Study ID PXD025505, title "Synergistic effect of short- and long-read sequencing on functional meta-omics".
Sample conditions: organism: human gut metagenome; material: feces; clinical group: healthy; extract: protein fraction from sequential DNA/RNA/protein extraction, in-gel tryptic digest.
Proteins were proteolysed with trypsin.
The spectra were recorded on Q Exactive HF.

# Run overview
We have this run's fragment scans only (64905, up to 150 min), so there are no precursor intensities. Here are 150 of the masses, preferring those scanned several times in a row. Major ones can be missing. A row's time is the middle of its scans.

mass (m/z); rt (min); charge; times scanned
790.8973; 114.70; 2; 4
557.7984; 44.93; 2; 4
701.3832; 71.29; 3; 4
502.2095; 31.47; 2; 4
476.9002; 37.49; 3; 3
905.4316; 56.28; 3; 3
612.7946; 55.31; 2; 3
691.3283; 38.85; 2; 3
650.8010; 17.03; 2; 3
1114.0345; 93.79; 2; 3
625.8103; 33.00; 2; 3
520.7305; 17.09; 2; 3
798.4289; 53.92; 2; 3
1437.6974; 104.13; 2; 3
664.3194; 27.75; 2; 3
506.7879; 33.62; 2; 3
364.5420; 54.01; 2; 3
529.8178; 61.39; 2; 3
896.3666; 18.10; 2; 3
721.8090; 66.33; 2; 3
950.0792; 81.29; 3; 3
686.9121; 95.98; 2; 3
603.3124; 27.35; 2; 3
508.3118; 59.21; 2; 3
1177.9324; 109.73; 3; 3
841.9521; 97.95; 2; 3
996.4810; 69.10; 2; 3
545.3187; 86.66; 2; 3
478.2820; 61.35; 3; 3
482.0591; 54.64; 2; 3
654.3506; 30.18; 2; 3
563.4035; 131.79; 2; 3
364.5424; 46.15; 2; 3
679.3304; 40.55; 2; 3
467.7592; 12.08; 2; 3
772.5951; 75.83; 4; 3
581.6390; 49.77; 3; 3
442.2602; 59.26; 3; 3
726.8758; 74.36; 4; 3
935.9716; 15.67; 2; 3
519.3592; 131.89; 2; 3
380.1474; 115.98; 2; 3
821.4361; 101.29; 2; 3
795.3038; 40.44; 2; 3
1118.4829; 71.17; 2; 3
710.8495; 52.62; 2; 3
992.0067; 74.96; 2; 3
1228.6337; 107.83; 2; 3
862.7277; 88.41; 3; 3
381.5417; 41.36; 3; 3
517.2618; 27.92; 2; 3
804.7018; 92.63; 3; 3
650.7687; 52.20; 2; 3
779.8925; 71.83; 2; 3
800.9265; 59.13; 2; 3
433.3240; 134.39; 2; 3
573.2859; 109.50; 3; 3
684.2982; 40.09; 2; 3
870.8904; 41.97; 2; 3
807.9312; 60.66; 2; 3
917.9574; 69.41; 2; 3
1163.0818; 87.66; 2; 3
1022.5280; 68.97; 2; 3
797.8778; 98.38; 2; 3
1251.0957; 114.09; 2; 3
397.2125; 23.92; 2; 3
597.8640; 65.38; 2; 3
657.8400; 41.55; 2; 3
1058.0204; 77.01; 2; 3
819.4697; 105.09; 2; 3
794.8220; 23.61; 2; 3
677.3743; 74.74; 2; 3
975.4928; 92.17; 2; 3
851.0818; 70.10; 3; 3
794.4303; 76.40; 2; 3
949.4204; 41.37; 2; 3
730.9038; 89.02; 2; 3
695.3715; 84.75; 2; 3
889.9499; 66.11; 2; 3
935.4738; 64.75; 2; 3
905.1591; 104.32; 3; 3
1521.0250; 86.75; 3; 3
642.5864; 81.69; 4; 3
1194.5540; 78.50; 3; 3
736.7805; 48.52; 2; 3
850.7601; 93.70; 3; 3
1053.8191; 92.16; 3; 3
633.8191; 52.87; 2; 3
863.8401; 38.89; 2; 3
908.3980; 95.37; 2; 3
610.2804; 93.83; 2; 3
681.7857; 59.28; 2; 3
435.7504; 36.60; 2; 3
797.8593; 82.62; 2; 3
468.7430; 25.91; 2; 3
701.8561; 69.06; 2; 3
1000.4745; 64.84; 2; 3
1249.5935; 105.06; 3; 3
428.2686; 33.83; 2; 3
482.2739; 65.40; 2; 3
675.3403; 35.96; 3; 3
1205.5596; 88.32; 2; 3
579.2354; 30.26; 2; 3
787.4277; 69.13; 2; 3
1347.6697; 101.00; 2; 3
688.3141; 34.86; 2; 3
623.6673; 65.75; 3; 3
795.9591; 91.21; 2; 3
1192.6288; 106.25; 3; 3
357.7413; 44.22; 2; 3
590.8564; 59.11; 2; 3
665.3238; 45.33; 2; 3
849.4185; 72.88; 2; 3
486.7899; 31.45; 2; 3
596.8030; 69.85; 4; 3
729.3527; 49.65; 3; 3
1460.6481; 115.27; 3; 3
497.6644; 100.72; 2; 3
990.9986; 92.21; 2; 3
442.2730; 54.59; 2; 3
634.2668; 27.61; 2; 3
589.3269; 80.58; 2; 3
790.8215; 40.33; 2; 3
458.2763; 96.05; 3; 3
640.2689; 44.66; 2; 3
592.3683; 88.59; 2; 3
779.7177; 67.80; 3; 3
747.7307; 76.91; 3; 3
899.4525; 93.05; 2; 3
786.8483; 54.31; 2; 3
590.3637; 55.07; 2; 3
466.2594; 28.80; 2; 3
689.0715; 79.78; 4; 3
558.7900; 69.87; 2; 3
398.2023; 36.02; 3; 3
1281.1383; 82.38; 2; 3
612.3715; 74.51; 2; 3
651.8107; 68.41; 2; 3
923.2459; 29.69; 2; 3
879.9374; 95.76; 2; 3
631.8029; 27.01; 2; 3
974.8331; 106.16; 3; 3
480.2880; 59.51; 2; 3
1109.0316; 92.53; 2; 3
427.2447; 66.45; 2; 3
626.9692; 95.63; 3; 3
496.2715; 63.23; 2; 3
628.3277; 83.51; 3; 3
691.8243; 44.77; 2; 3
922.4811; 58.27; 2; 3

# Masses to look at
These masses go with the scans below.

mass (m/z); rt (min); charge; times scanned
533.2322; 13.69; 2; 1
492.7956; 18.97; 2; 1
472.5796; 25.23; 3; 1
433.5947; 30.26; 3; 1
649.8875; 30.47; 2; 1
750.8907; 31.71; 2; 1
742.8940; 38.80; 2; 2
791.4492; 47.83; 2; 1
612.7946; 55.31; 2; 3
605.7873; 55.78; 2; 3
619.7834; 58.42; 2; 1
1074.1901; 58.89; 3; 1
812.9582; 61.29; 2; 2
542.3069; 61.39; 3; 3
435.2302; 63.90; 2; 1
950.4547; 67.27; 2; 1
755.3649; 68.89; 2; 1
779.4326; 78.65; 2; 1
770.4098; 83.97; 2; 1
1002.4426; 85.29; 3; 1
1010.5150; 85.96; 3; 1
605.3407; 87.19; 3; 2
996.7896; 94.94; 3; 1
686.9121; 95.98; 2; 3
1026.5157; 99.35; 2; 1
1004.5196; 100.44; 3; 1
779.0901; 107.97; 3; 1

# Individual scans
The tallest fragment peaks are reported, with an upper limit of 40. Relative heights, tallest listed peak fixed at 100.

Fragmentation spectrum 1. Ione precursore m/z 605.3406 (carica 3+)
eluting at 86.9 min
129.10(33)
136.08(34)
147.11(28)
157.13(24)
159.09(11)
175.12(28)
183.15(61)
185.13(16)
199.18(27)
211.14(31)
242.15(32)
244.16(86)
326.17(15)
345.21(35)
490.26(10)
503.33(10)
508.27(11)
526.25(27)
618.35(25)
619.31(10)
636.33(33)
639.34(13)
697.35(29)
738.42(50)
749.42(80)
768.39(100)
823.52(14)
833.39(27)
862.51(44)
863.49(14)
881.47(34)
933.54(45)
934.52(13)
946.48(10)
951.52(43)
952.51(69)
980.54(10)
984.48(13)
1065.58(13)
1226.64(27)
ID: NKPLDEALAILQYTPK - firm, 99%
Peaks accounted for: 768.39 [b7] | 244.16 [y2] | 749.42 [y6] | 952.51 [b9] | 183.15 [internal-PL-CO] | 933.54 [y8] | 862.51 [y7] | 345.21 [y3] | 136.08 [imm Y] | 881.47 [b8] | 636.33 [y5] | 129.10 [y1-H2O] | 242.15 [internal-LQ] | 211.14 [internal-PL] | 697.35 [b6] | 147.11 [y1] | 526.25 [internal-PLDEA] | 157.13 [internal-AL-CO] | 185.13 [internal-AL] | 326.17 [internal-PLD] | 1065.58 [b10] | 508.27 [y4] | 619.31 [y5-NH3] | 490.26 [y4-H2O]

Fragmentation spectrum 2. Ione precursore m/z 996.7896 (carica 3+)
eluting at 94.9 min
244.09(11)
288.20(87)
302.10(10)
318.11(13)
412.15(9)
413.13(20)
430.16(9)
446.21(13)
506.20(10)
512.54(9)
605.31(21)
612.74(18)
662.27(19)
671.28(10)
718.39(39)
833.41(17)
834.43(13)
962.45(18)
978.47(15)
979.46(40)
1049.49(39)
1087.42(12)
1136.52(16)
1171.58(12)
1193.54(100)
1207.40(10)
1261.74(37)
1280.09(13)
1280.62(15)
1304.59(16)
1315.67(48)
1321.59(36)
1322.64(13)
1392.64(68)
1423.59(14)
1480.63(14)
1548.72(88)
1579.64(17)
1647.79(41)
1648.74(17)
ID: QDGEMSWAAEHVVGVAQGSSEDIMADLR - firm, 99%
Peaks accounted for: 1193.54 [y11] | 1548.72 [y15] | 288.20 [y2] | 1392.64 [y13] | 1647.79 [y16] | 1049.49 [y9] | 718.39 [y6] | 1321.59 [y12] | 605.31 [y5] | 413.13 [b4-NH3] | 662.27 [b12-H2O(2+)] | 962.45 [y8] | 612.74 [b11-H2O(2+)] | 833.41 [y7] | 1304.59 [y12-NH3] | 1136.52 [y10] | 1423.59 [b13-NH3] | 1480.63 [b14-NH3] | 318.11 [internal-GEM] | 1280.09 [y24(2+)] | 1087.42 [b10-H2O] | 244.09 [b2] | 671.28 [b12(2+)] | 302.10 [internal-DGE] | 430.16 [b4] | 412.15 [b4-H2O]

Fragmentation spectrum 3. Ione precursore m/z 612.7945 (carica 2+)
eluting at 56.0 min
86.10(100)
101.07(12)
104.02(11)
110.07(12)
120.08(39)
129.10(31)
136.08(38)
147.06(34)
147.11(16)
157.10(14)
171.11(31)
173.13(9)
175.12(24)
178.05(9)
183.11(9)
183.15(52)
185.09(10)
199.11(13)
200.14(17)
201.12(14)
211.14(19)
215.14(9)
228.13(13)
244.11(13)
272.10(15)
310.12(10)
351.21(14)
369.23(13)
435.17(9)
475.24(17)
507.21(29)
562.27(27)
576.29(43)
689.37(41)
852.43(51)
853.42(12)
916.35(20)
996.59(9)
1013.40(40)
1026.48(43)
ID: TPC[+71.0371]YITGWGR - good, 90%
Peaks accounted for: 86.10 [imm L/I] | 852.43 [y7] | 1026.48 [y8] | 576.29 [y5] | 689.37 [y6] | 136.08 [imm Y] | 171.11 [a2] | 562.27 [y9(2+)] | 175.12 [y1] | 475.24 [y4] | 272.10 [internal-PC[+71.0371]] | 199.11 [b2] | 435.17 [internal-PC[+71.0371]Y] | 215.14 [internal-IT]

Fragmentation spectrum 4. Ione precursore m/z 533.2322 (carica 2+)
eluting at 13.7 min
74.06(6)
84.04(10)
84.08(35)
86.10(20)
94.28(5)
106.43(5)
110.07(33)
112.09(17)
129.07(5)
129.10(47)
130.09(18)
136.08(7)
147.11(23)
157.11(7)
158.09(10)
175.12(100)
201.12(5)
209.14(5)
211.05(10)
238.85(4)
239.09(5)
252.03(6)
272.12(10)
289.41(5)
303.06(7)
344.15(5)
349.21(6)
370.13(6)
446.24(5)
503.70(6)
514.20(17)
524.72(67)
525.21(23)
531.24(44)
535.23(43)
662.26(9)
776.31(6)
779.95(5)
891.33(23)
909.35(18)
ID: RC[+57.0215]VDMNDR - good, 95%
Peaks accounted for: 175.12 [y1] | 524.72 [parent-NH3(2+)] | 531.24 [b4] | 535.23 [y4] | 891.33 [b7] | 909.35 [y7] | 514.20 [b4-NH3] | 112.09 [imm R-NH3] | 158.09 [y1-NH3] | 662.26 [b5] | 157.11 [y1-H2O] | 776.31 [b6]

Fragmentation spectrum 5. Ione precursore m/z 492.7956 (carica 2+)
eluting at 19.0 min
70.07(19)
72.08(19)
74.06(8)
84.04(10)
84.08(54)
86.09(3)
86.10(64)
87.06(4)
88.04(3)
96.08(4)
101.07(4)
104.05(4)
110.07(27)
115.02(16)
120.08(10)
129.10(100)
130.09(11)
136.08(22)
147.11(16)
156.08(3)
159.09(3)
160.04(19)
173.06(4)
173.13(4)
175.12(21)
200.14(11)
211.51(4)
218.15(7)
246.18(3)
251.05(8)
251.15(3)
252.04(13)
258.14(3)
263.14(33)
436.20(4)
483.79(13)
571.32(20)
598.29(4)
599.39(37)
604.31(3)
ID: unassigned

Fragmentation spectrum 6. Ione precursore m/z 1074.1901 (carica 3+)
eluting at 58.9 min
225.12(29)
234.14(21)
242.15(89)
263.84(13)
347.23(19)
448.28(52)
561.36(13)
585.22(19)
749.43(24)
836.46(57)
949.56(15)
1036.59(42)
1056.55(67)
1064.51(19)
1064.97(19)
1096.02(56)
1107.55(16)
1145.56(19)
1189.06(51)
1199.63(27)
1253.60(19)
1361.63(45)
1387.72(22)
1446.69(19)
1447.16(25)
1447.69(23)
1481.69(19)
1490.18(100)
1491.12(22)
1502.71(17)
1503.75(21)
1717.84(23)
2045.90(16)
ID: LQSGNSQESVTEQDSKDSTYSLSSTLTLSK - firm, 99%
Peaks accounted for: 1490.18 [y28(2+)] | 242.15 [b2] | 836.46 [y8] | 1096.02 [y20(2+)] | 448.28 [y4] | 1189.06 [y22(2+)] | 1036.59 [y10] | 225.12 [b2-NH3] | 1199.63 [y11] | 749.43 [y7] | 1387.72 [y13] | 234.14 [y2] | 1253.60 [y23(2+)] | 1446.69 [y27(2+)] | 347.23 [y3] | 1145.56 [y21(2+)] | 1481.69 [y28-NH3(2+)] | 949.56 [y9] | 561.36 [y5]

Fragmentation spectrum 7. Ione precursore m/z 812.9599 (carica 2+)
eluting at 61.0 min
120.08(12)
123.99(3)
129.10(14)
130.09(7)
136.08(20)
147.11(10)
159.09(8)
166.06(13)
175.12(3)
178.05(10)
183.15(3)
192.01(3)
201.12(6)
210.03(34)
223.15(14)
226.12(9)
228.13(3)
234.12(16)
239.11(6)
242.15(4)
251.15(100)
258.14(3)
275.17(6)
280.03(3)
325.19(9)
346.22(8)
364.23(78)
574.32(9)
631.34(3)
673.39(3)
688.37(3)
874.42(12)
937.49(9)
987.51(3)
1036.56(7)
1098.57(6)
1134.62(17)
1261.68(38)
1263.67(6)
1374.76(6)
ID: LHLPQVTYVADIQK - firm, 99%
Peaks accounted for: 251.15 [b2] | 364.23 [b3] | 1261.68 [y11] | 136.08 [imm Y] | 129.10 [y1-H2O] | 223.15 [a2] | 147.11 [y1] | 226.12 [internal-PQ] | 325.19 [internal-PQV] | 937.49 [y8] | 574.32 [y5] | 346.22 [b3-H2O] | 130.09 [y1-NH3] | 1036.56 [y9] | 201.12 [internal-VT] | 275.17 [y2] | 1374.76 [y12] | 242.15 [internal-IQ] | 258.14 [y2-NH3] | 673.39 [y6] | 228.13 [internal-QV] | 631.34 [y11(2+)]

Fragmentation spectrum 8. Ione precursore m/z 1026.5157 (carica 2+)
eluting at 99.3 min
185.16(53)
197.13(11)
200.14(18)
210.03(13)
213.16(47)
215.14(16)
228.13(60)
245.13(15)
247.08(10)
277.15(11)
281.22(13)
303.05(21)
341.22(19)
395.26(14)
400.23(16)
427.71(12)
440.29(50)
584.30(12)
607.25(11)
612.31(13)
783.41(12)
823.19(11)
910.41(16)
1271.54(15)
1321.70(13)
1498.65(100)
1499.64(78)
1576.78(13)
ID: IVLNIPMMSAAMDTVTESK picked at isotope +1 - tentative, 60%
Peaks accounted for: 1498.65 [y14] | 185.16 [a2] | 440.29 [b4] | 213.16 [b2] | 341.22 [internal-LNI] | 910.41 [y8]

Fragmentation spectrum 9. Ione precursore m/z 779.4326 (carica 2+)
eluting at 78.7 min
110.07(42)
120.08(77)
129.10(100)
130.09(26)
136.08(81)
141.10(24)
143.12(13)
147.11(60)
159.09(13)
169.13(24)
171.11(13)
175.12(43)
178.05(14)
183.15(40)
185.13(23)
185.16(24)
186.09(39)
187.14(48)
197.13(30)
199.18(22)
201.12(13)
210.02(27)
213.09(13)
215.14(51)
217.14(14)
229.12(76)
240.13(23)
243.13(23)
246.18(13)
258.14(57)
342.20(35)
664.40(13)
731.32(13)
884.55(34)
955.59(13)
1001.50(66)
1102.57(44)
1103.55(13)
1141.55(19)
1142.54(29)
ID: LTGDDTAAQLAGILAK - fair, 80%
Peaks accounted for: 129.10 [y1-H2O] | 147.11 [y1] | 215.14 [b2] | 187.14 [a2] | 884.55 [y9] | 197.13 [b2-H2O] | 130.09 [y1-NH3] | 201.12 [y2-NH3] | 955.59 [y10]

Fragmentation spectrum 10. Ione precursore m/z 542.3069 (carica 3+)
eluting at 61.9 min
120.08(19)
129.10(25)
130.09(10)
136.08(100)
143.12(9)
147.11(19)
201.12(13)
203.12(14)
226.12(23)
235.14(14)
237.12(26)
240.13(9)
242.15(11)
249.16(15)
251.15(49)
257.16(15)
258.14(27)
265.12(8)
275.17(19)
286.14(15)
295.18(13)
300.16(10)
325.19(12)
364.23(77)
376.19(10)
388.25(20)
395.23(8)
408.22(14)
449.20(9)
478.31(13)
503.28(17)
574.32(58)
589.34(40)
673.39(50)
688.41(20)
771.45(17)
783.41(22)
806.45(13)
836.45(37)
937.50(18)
Same neutral mass as scan 7, in a different charge state. Recurring here: scan 7's b2, b3, y1, y2, y5, y6 and y8.
ID: LHLPQVTYVADIQK - firm, 99%
Peaks accounted for: 136.08 [imm Y] | 364.23 [b3] | 574.32 [y5] | 673.39 [y6] | 251.15 [b2] | 589.34 [b5] | 836.45 [y7] | 258.14 [y2-NH3] | 237.12 [internal-TY-CO] | 129.10 [y1-H2O] | 226.12 [internal-PQ] | 388.25 [y3] | 688.41 [b6] | 275.17 [y2] | 147.11 [y1] | 937.50 [y8] | 771.45 [b7-H2O] | 503.28 [y4] | 257.16 [y2-H2O] | 286.14 [internal-VAD] | 201.12 [internal-VT] | 295.18 [b5(2+)] | 325.19 [internal-PQV] | 242.15 [internal-IQ] | 300.16 [internal-ADI] | 130.09 [y1-NH3] | 265.12 [internal-TY] | 395.23 [b7(2+)]

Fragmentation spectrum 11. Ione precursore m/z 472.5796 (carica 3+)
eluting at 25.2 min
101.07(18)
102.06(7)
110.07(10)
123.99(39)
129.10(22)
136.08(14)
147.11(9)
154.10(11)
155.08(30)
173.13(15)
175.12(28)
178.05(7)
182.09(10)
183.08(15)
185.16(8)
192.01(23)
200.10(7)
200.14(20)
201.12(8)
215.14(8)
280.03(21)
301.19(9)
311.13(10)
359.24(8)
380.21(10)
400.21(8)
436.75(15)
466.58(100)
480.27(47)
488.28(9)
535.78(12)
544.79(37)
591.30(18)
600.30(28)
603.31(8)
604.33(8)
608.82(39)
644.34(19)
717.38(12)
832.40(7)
ID: QAQESIRDEALR - firm, 99%
Peaks accounted for: 466.58 [parent-H2O(3+)] | 480.27 [y8(2+)] | 608.82 [y10(2+)] | 544.79 [y9(2+)] | 175.12 [y1] | 600.30 [y10-NH3(2+)] | 644.34 [y11(2+)] | 101.07 [a1] | 173.13 [internal-SI-CO] | 436.75 [y7(2+)] | 183.08 [b2-NH3] | 535.78 [y9-H2O(2+)] | 182.09 [b2-H2O] | 380.21 [y6(2+)] | 311.13 [b3-NH3] | 488.28 [y4] | 359.24 [y3] | 201.12 [internal-SI] | 603.31 [y5] | 102.06 [imm E] | 200.10 [b2]

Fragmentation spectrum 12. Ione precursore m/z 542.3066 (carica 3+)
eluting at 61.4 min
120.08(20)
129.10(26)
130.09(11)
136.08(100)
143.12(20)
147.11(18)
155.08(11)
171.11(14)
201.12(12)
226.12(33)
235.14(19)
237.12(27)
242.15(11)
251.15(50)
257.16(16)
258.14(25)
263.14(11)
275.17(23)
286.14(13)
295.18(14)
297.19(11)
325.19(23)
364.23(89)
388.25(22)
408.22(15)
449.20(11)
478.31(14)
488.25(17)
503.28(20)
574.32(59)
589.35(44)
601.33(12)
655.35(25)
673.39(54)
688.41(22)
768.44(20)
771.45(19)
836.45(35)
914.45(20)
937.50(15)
The same precursor as scan 10. The peaks in common include scan 10's y1, y2, y3, y4, y5, y6, y7 and y8.
ID: LHLPQVTYVADIQK - firm, 99%
Peaks accounted for: 136.08 [imm Y] | 364.23 [b3] | 574.32 [y5] | 673.39 [y6] | 251.15 [b2] | 589.35 [b5] | 836.45 [y7] | 226.12 [internal-PQ] | 129.10 [y1-H2O] | 258.14 [y2-NH3] | 325.19 [internal-PQV] | 275.17 [y2] | 388.25 [y3] | 688.41 [b6] | 143.12 [internal-VA-CO] | 503.28 [y4] | 771.45 [b7-H2O] | 235.14 [internal-YV-CO] | 147.11 [y1] | 257.16 [y2-H2O] | 937.50 [y8] | 171.11 [internal-VA] | 295.18 [b5(2+)] | 286.14 [internal-VAD] | 201.12 [internal-VT] | 449.20 [internal-YVAD] | 130.09 [y1-NH3] | 263.14 [internal-YV] | 242.15 [internal-IQ]

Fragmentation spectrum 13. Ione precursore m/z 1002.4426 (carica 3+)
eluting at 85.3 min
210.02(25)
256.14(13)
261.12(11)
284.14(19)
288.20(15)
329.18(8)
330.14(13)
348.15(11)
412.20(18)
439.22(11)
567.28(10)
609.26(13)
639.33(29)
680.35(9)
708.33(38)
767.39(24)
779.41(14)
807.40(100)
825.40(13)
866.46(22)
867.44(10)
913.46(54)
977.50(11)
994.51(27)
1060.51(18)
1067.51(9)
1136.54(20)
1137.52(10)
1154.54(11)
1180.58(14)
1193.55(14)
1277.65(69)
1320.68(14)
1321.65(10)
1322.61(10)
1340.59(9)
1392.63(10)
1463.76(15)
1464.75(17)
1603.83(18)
ID: QDGEM[+15.9949]SWAAEHVVGVAQ[+0.9840]GSSEDIMADLR - speculative, 20%; alternatively QDGEM[+15.9949]SWAAEHVVGVAQGSSEDIMADLR picked at isotope +1 - speculative, 20%; alternatively Q[+0.9840]DGEM[+15.9949]SWAAEHVVGVAQGSSEDIMADLR - speculative, 15%
Peaks accounted for under the best match: 1136.54 [y10] | 288.20 [y2] | 1193.55 [y11] | 1392.63 [b13-CH4SO] | 1322.61 [y12]

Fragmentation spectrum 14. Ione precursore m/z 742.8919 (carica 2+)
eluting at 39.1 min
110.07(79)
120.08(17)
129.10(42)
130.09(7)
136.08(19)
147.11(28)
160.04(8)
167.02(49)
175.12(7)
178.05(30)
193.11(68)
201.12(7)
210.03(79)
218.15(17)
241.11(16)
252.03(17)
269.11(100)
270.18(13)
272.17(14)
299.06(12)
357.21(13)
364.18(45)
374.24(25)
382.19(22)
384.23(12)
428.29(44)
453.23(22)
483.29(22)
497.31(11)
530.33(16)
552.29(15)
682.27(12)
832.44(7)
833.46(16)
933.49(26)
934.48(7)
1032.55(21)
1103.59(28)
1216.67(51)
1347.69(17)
ID: HMIAVTSETSPLAK - tentative, 50%; alternatively HMLAVTSETSPLAK - tentative, 50%
Peaks accounted for under the best match: 269.11 [b2] | 110.07 [imm H] | 1216.67 [y12] | 364.18 [b3-H2O] | 428.29 [y4] | 129.10 [y1-H2O] | 1103.59 [y11] | 147.11 [y1] | 933.49 [y9] | 453.23 [b4] | 382.19 [b3] | 1032.55 [y10] | 218.15 [y2] | 241.11 [a2] | 552.29 [b5] | 497.31 [y5-H2O] | 130.09 [y1-NH3] | 832.44 [y8] | 201.12 [y2-NH3]

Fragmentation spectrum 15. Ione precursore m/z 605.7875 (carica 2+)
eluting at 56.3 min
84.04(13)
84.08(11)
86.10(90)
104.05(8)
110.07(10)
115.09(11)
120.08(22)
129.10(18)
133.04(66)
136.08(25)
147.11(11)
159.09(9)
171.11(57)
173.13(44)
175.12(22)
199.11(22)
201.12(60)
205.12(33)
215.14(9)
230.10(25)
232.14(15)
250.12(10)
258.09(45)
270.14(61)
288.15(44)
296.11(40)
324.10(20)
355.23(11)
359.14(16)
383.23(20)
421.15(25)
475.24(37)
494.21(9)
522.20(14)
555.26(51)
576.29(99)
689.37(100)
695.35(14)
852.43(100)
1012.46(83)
Against scan 3, this peptide measures about 14.01 Da lighter. Recurring here: scan 3's b2, y1, y4, y5, y6 and y7. Shifted by that mass, divided by the ion's charge: that scan's y8 to 1012.46, y9(2+) to 555.26.
ID: TPC[+57.0215]YITGWGR - firm, 99%
Peaks accounted for: 852.43 [y7] | 689.37 [y6] | 576.29 [y5] | 86.10 [imm L/I] | 1012.46 [y8] | 133.04 [imm C(cam)] | 171.11 [a2] | 555.26 [y9(2+)] | 258.09 [internal-PC[+57.0215]] | 296.11 [internal-C[+57.0215]Y-CO] | 475.24 [y4] | 136.08 [imm Y] | 230.10 [internal-PC[+57.0215]-CO] | 421.15 [internal-PC[+57.0215]Y] | 199.11 [b2] | 175.12 [y1] | 324.10 [internal-C[+57.0215]Y] | 359.14 [b3] | 232.14 [y2] | 522.20 [b4] | 494.21 [a4] | 159.09 [imm W] | 215.14 [internal-IT]

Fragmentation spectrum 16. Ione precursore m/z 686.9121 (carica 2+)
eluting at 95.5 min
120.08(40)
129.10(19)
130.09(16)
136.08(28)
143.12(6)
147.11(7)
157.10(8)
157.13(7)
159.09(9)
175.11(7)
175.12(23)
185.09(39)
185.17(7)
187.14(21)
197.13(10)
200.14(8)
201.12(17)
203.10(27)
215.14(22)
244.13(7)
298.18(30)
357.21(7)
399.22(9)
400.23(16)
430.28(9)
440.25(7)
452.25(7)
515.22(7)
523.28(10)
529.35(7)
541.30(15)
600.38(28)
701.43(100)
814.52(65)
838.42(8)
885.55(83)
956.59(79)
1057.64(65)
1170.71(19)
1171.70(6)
ID: TTLTAAITAVLAAR - firm, 99%
Peaks accounted for: 701.43 [y7] | 885.55 [y9] | 956.59 [y10] | 814.52 [y8] | 1057.64 [y11] | 185.09 [b2-H2O] | 298.18 [b3-H2O] | 600.38 [y6] | 203.10 [b2] | 175.12 [y1] | 215.14 [internal-TL] | 187.14 [internal-TL-CO] | 1170.71 [y12] | 541.30 [b6-H2O] | 197.13 [internal-TL-H2O] | 430.28 [y4] | 399.22 [b4-H2O] | 529.35 [y5] | 175.11 [a2] | 357.21 [internal-LTAA] | 244.13 [internal-TAA]

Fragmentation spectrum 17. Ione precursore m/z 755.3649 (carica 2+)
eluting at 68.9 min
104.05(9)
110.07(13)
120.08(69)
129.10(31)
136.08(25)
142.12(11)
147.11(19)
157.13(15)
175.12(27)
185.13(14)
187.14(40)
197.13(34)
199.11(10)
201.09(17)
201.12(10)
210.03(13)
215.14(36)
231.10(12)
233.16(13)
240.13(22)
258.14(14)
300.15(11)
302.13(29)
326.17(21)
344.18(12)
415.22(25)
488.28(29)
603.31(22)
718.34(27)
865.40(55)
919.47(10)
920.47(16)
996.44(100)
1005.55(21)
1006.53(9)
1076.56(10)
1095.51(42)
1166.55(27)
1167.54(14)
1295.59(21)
ID: LTEAVMFDDAIER - firm, 99%
Peaks accounted for: 996.44 [y8] | 120.08 [imm F] | 865.40 [y7] | 1095.51 [y9] | 187.14 [a2] | 215.14 [b2] | 197.13 [b2-H2O] | 302.13 [internal-TEA] | 488.28 [y4] | 175.12 [y1] | 1166.55 [y10] | 718.34 [y6] | 415.22 [b4] | 603.31 [y5] | 326.17 [b3-H2O] | 1295.59 [y11] | 201.09 [internal-EA] | 157.13 [internal-AI-CO] | 185.13 [internal-AI] | 344.18 [b3] | 231.10 [internal-TE] | 300.15 [internal-EAV] | 104.05 [imm M]

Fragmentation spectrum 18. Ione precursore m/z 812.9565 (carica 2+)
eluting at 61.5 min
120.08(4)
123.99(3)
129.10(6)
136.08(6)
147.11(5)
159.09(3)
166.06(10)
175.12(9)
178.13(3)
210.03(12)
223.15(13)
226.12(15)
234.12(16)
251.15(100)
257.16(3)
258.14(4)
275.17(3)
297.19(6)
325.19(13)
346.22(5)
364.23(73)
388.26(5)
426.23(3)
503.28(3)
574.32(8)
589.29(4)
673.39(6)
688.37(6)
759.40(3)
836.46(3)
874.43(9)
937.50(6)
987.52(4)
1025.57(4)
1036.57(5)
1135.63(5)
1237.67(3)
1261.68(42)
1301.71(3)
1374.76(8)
Same neutral mass as scan 10, in a different charge state and at about the same time. The peaks in common include that scan's y1, y2, y3, y4, y5, y6, y7 and y8.
ID: LHLPQVTYVADIQK - firm, 99%
Peaks accounted for: 251.15 [b2] | 364.23 [b3] | 1261.68 [y11] | 226.12 [internal-PQ] | 325.19 [internal-PQV] | 223.15 [a2] | 574.32 [y5] | 1374.76 [y12] | 937.50 [y8] | 136.08 [imm Y] | 673.39 [y6] | 129.10 [y1-H2O] | 346.22 [b3-H2O] | 147.11 [y1] | 1036.57 [y9] | 388.26 [y3] | 258.14 [y2-NH3] | 836.46 [y7] | 1237.67 [b11] | 275.17 [y2] | 257.16 [y2-H2O] | 503.28 [y4] | 426.23 [internal-PQVT]

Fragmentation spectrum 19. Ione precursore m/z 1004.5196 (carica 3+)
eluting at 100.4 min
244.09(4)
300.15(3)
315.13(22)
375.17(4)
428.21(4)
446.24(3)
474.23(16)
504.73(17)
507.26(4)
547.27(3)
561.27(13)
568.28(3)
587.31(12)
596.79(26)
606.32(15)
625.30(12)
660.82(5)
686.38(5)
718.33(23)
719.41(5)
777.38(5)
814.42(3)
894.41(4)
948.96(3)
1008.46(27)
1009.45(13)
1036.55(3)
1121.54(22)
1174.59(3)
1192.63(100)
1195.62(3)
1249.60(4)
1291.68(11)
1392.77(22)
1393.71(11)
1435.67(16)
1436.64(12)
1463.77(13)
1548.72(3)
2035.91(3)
ID: NPIHVTDC[+57.0215]ALAGADIATVPYNVIVQMTK - good, 90%
Peaks accounted for: 1192.63 [y10] | 1008.46 [b9] | 596.79 [b11(2+)] | 718.33 [b14(2+)] | 315.13 [internal-AGAD] | 1121.54 [b10] | 1392.77 [y12] | 504.73 [b9(2+)] | 474.23 [internal-VPYN] | 1435.67 [b14] | 606.32 [y5] | 1463.77 [y13] | 561.27 [b10(2+)] | 625.30 [b12(2+)] | 587.31 [internal-PYNVI] | 1291.68 [y11] | 686.38 [internal-PYNVIV] | 660.82 [b13(2+)] | 719.41 [y6] | 777.38 [b7] | 507.26 [y4] | 1249.60 [b12] | 244.09 [internal-GAD] | 1548.72 [b15] | 300.15 [internal-ADI]

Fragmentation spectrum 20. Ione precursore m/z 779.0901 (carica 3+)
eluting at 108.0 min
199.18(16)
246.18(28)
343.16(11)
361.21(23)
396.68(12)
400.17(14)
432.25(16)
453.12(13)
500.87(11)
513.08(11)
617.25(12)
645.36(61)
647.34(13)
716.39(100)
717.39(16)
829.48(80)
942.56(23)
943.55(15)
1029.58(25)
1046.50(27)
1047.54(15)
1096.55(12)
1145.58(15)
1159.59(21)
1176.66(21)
ID: AKDFIDNLELFSLLANVADVK - firm, 99%
Peaks accounted for: 716.39 [y7] | 829.48 [y8] | 645.36 [y6] | 246.18 [y2] | 1046.50 [b9] | 1029.58 [y10] | 361.21 [y3] | 942.56 [y9] | 1176.66 [y11] | 1159.59 [b10] | 432.25 [y4] | 343.16 [internal-IDN]

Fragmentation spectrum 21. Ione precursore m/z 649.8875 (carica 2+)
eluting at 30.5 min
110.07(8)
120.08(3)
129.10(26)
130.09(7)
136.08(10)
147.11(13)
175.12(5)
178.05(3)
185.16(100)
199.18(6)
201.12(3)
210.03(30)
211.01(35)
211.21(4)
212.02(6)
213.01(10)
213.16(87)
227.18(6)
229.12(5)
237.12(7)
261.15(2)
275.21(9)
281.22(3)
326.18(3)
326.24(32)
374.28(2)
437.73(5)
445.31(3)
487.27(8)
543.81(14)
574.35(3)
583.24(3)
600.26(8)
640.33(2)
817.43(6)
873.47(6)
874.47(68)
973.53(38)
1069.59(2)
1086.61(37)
ID: VILVGNEEAVKK - firm, 99%
Peaks accounted for: 185.16 [a2] | 213.16 [b2] | 874.47 [y8] | 973.53 [y9] | 1086.61 [y10] | 326.24 [b3] | 129.10 [y1-H2O] | 543.81 [y10(2+)] | 147.11 [y1] | 275.21 [y2] | 487.27 [y9(2+)] | 130.09 [y1-NH3] | 227.18 [internal-IL] | 199.18 [internal-IL-CO] | 437.73 [y8(2+)] | 445.31 [y4] | 574.35 [y5] | 374.28 [y3] | 1069.59 [y10-NH3]

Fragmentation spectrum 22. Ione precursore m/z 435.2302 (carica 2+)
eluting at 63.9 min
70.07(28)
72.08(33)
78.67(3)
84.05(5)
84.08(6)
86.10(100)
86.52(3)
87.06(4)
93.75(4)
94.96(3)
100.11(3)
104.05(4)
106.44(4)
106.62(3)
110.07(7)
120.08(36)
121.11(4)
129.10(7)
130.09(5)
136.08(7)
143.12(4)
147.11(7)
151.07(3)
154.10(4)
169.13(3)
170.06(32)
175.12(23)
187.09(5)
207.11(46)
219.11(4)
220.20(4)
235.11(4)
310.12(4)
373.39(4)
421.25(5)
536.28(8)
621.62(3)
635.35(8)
ID: SFVDVFR - tentative, 55%
Peaks accounted for: 207.11 [a2] | 120.08 [imm F] | 72.08 [imm V] | 175.12 [y1] | 536.28 [y4] | 635.35 [y5] | 421.25 [y3] | 235.11 [b2]

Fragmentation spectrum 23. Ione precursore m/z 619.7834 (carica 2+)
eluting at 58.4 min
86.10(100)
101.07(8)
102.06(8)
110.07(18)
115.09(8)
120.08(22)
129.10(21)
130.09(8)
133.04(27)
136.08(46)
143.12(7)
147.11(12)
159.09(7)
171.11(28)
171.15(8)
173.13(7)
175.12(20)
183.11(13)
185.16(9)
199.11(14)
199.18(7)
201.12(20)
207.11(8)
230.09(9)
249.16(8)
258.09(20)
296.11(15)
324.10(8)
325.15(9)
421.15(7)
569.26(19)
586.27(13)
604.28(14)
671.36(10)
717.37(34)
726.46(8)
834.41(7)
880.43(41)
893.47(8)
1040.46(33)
Compared with scan 15, this peptide measures about 27.99 Da heavier. The peaks in common include that scan's b2 and y1. Shifted by that mass, divided by the ion's charge: that scan's y5 to 604.28, y6 to 717.37, y7 to 880.43, y8 to 1040.46, y9(2+) to 569.26.
ID: TPC[+57.0215]YIT[+27.9949]GWGR - good, 85%
Peaks accounted for: 86.10 [imm L/I] | 136.08 [imm Y] | 880.43 [y7] | 717.37 [y6] | 1040.46 [y8] | 171.11 [a2] | 133.04 [imm C(cam)] | 258.09 [internal-PC[+57.0215]] | 175.12 [y1] | 569.26 [y9(2+)] | 296.11 [internal-C[+57.0215]Y-CO] | 604.28 [y5] | 199.11 [b2] | 586.27 [y5-H2O] | 230.09 [internal-PC[+57.0215]-CO] | 324.10 [internal-C[+57.0215]Y] | 421.15 [internal-PC[+57.0215]Y] | 159.09 [imm W]

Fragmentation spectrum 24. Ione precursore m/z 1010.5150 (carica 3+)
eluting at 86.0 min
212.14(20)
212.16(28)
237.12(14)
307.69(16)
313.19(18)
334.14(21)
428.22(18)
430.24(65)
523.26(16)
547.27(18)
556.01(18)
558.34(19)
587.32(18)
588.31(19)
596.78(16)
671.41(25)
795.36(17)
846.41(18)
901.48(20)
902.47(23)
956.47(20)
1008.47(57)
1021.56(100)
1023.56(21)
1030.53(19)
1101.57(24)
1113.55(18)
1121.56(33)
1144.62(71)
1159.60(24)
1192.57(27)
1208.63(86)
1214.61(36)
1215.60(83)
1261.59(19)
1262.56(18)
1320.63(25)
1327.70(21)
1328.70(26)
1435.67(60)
ID: NPIHVTDC[+57.0215]ALAGADIATVPYNVIVQM[+15.9949]TK picked at isotope +2 - good, 90%
Peaks accounted for: 1208.63 [y10] | 1435.67 [b14] | 1008.47 [b9] | 1121.56 [b10] | 1192.57 [b11] | 671.41 [y6-CH4SO] | 1320.63 [b13] | 587.32 [internal-PYNVI] | 313.19 [internal-ALAG] | 523.26 [y4] | 596.78 [b11(2+)]

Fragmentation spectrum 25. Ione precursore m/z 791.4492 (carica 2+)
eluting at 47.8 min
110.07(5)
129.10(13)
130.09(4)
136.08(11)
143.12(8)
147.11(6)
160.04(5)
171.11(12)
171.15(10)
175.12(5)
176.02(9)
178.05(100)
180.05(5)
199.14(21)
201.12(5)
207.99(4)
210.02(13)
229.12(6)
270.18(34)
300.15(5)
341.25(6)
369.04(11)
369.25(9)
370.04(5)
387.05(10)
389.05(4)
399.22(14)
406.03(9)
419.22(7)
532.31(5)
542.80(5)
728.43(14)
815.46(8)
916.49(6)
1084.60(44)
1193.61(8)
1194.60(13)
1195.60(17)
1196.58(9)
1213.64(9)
ID: VVAVEPATSPVLSQGK - firm, 99%
Peaks accounted for: 1084.60 [y11] | 270.18 [b3] | 199.14 [b2] | 728.43 [y7] | 399.22 [y8-H2O(2+)] | 129.10 [y1-H2O] | 171.15 [a2] | 1213.64 [y12] | 369.25 [b4] | 815.46 [y8] | 419.22 [y4] | 341.25 [a4] | 147.11 [y1] | 300.15 [internal-AVE] | 542.80 [y11(2+)] | 532.31 [y5] | 130.09 [y1-NH3]

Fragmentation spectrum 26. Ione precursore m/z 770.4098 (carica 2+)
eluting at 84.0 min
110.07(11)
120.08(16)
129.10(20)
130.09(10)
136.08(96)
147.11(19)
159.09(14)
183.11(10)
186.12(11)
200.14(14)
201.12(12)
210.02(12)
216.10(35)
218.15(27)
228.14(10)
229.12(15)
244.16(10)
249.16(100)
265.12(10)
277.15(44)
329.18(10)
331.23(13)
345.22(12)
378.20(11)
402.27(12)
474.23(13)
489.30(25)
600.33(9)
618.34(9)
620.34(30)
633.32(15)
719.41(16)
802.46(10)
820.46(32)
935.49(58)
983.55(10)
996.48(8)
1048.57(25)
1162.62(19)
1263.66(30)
ID: LYTNLDTVMSAIAK - firm, 99%
Peaks accounted for: 249.16 [a2] | 136.08 [imm Y] | 935.49 [y9] | 277.15 [b2] | 216.10 [internal-TN] | 820.46 [y8] | 620.34 [y6] | 1263.66 [y12] | 218.15 [y2] | 1048.57 [y10] | 489.30 [y5] | 129.10 [y1-H2O] | 147.11 [y1] | 1162.62 [y11] | 719.41 [y7] | 229.12 [internal-LD] | 200.14 [y2-H2O] | 474.23 [b4-H2O] | 331.23 [y3] | 402.27 [y4] | 201.12 [y2-NH3] | 378.20 [b3] | 130.09 [y1-NH3] | 265.12 [internal-YT] | 329.18 [internal-TNL] | 228.14 [internal-NL]

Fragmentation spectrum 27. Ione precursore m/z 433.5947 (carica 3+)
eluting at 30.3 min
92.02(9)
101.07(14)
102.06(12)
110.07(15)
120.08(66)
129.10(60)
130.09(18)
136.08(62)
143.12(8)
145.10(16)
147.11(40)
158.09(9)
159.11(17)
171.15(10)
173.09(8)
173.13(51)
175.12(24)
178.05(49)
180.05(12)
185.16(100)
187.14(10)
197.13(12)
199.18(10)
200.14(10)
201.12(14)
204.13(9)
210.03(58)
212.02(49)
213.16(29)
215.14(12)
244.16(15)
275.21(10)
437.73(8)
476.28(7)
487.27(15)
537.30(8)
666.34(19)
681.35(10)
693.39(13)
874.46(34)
The same neutral mass as scan 21, at another charge and at about the same time. Shared peaks include scan 21's b2, y1, y2, y8, y8(2+) and y9(2+).
ID: VILVGNEEAVKK - good, 90%
Peaks accounted for: 185.16 [a2] | 129.10 [y1-H2O] | 147.11 [y1] | 874.46 [y8] | 213.16 [b2] | 130.09 [y1-NH3] | 487.27 [y9(2+)] | 102.06 [imm E] | 275.21 [y2] | 437.73 [y8(2+)]

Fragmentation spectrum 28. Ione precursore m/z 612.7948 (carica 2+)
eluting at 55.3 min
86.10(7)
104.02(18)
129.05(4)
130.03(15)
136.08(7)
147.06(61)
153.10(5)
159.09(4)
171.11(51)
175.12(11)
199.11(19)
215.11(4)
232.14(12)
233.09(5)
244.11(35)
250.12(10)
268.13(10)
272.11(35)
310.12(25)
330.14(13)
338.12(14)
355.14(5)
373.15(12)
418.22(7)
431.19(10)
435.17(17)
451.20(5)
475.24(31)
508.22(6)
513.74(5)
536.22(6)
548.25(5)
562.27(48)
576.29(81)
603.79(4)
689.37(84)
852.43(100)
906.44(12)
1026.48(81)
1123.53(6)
Same precursor as scan 3. Recurring here: scan 3's b2, y1, y4, y5, y6, y7, y8 and y9(2+).
ID: TPC[+71.0371]YITGWGR - good, 90%
Peaks accounted for: 852.43 [y7] | 689.37 [y6] | 1026.48 [y8] | 576.29 [y5] | 171.11 [a2] | 562.27 [y9(2+)] | 244.11 [internal-PC[+71.0371]-CO] | 272.11 [internal-PC[+71.0371]] | 475.24 [y4] | 310.12 [internal-C[+71.0371]Y-CO] | 199.11 [b2] | 435.17 [internal-PC[+71.0371]Y] | 338.12 [internal-C[+71.0371]Y] | 373.15 [b3] | 232.14 [y2] | 175.12 [y1] | 86.10 [imm L/I] | 136.08 [imm Y] | 418.22 [y3] | 1123.53 [y9] | 536.22 [b4] | 508.22 [a4] | 451.20 [internal-C[+71.0371]YI] | 513.74 [y8(2+)] | 355.14 [b3-H2O] | 548.25 [internal-PC[+71.0371]YI] | 159.09 [imm W] | 603.79 [parent-H2O(2+)] | 215.11 [y2-NH3]

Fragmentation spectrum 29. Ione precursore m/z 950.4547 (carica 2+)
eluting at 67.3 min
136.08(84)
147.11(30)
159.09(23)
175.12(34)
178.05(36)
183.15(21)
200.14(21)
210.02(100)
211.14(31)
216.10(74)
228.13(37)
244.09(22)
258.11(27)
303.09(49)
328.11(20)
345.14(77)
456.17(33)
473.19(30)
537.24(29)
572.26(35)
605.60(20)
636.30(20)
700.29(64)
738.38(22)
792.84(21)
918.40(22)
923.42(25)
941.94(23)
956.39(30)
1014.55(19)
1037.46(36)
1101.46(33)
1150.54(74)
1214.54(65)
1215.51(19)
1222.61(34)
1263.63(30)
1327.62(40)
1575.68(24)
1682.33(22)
ID: TNEQVILNTWYGGEM[+15.9949]K picked at isotope +1 - firm, 99%
Peaks accounted for: 136.08 [imm Y] | 345.14 [b3] | 216.10 [b2] | 1214.54 [y10] | 700.29 [y6] | 1327.62 [y11] | 228.13 [internal-QV] | 1037.46 [y9-CH4SO] | 572.26 [b5] | 1101.46 [y9] | 456.17 [b4-NH3] | 1263.63 [y11-CH4SO] | 473.19 [b4] | 147.11 [y1] | 537.24 [y5] | 258.11 [internal-EQ] | 923.42 [y8-CH4SO] | 159.09 [imm W] | 244.09 [internal-NE] | 200.14 [internal-QV-CO] | 328.11 [b3-NH3]

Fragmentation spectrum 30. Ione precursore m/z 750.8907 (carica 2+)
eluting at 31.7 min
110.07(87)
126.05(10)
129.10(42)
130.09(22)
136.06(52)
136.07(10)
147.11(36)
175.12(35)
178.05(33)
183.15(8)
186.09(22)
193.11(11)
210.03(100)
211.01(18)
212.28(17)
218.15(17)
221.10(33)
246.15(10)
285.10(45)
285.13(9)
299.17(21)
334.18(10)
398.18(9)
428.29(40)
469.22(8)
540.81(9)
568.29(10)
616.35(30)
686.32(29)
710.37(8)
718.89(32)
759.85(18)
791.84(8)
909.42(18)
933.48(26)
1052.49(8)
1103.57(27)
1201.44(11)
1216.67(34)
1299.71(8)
ID: HM[+15.9949]IAVTSETSPLAK - tentative, 50%; alternatively HM[+15.9949]LAVTSETSPLAK - tentative, 50%
Peaks accounted for under the best match: 110.07 [imm H] | 285.10 [b2] | 129.10 [y1-H2O] | 428.29 [y4] | 147.11 [y1] | 1216.67 [y12] | 221.10 [b2-CH4SO] | 718.89 [parent-CH4SO(2+)] | 1103.57 [y11] | 933.48 [y9] | 130.09 [y1-NH3] | 218.15 [y2] | 568.29 [b5] | 334.18 [b3-CH4SO] | 398.18 [b3] | 1299.71 [y13-CH4SO] | 469.22 [b4]

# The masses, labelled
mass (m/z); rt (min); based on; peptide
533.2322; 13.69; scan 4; RC[+57.0215]VDMNDR
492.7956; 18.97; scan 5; unknown
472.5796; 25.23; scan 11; QAQESIRDEALR
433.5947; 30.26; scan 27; VILVGNEEAVKK
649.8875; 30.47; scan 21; VILVGNEEAVKK
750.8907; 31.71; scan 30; HM[+15.9949]IAVTSETSPLAK (I or L uncertain)
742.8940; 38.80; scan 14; HMIAVTSETSPLAK (I or L uncertain)
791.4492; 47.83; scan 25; VVAVEPATSPVLSQGK
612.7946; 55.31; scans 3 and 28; TPC[+71.0371]YITGWGR
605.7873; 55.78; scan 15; TPC[+57.0215]YITGWGR
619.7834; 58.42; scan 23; TPC[+57.0215]YIT[+27.9949]GWGR
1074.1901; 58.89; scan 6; LQSGNSQESVTEQDSKDSTYSLSSTLTLSK
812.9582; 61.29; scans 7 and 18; LHLPQVTYVADIQK
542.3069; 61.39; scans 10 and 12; LHLPQVTYVADIQK
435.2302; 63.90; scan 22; SFVDVFR (uncertain)
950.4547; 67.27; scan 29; TNEQVILNTWYGGEM[+15.9949]K picked at isotope +1
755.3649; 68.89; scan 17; LTEAVMFDDAIER
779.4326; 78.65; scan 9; LTGDDTAAQLAGILAK (uncertain)
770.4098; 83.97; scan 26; LYTNLDTVMSAIAK
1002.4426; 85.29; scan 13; QDGEM[+15.9949]SWAAEHVVGVAQ[+0.9840]GSSEDIMADLR (only a guess)
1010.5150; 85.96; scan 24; NPIHVTDC[+57.0215]ALAGADIATVPYNVIVQM[+15.9949]TK picked at isotope +2
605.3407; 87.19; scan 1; NKPLDEALAILQYTPK
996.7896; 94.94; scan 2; QDGEMSWAAEHVVGVAQGSSEDIMADLR
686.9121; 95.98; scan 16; TTLTAAITAVLAAR
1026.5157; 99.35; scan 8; IVLNIPMMSAAMDTVTESK picked at isotope +1 (uncertain)
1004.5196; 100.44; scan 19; NPIHVTDC[+57.0215]ALAGADIATVPYNVIVQMTK
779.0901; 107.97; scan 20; AKDFIDNLELFSLLANVADVK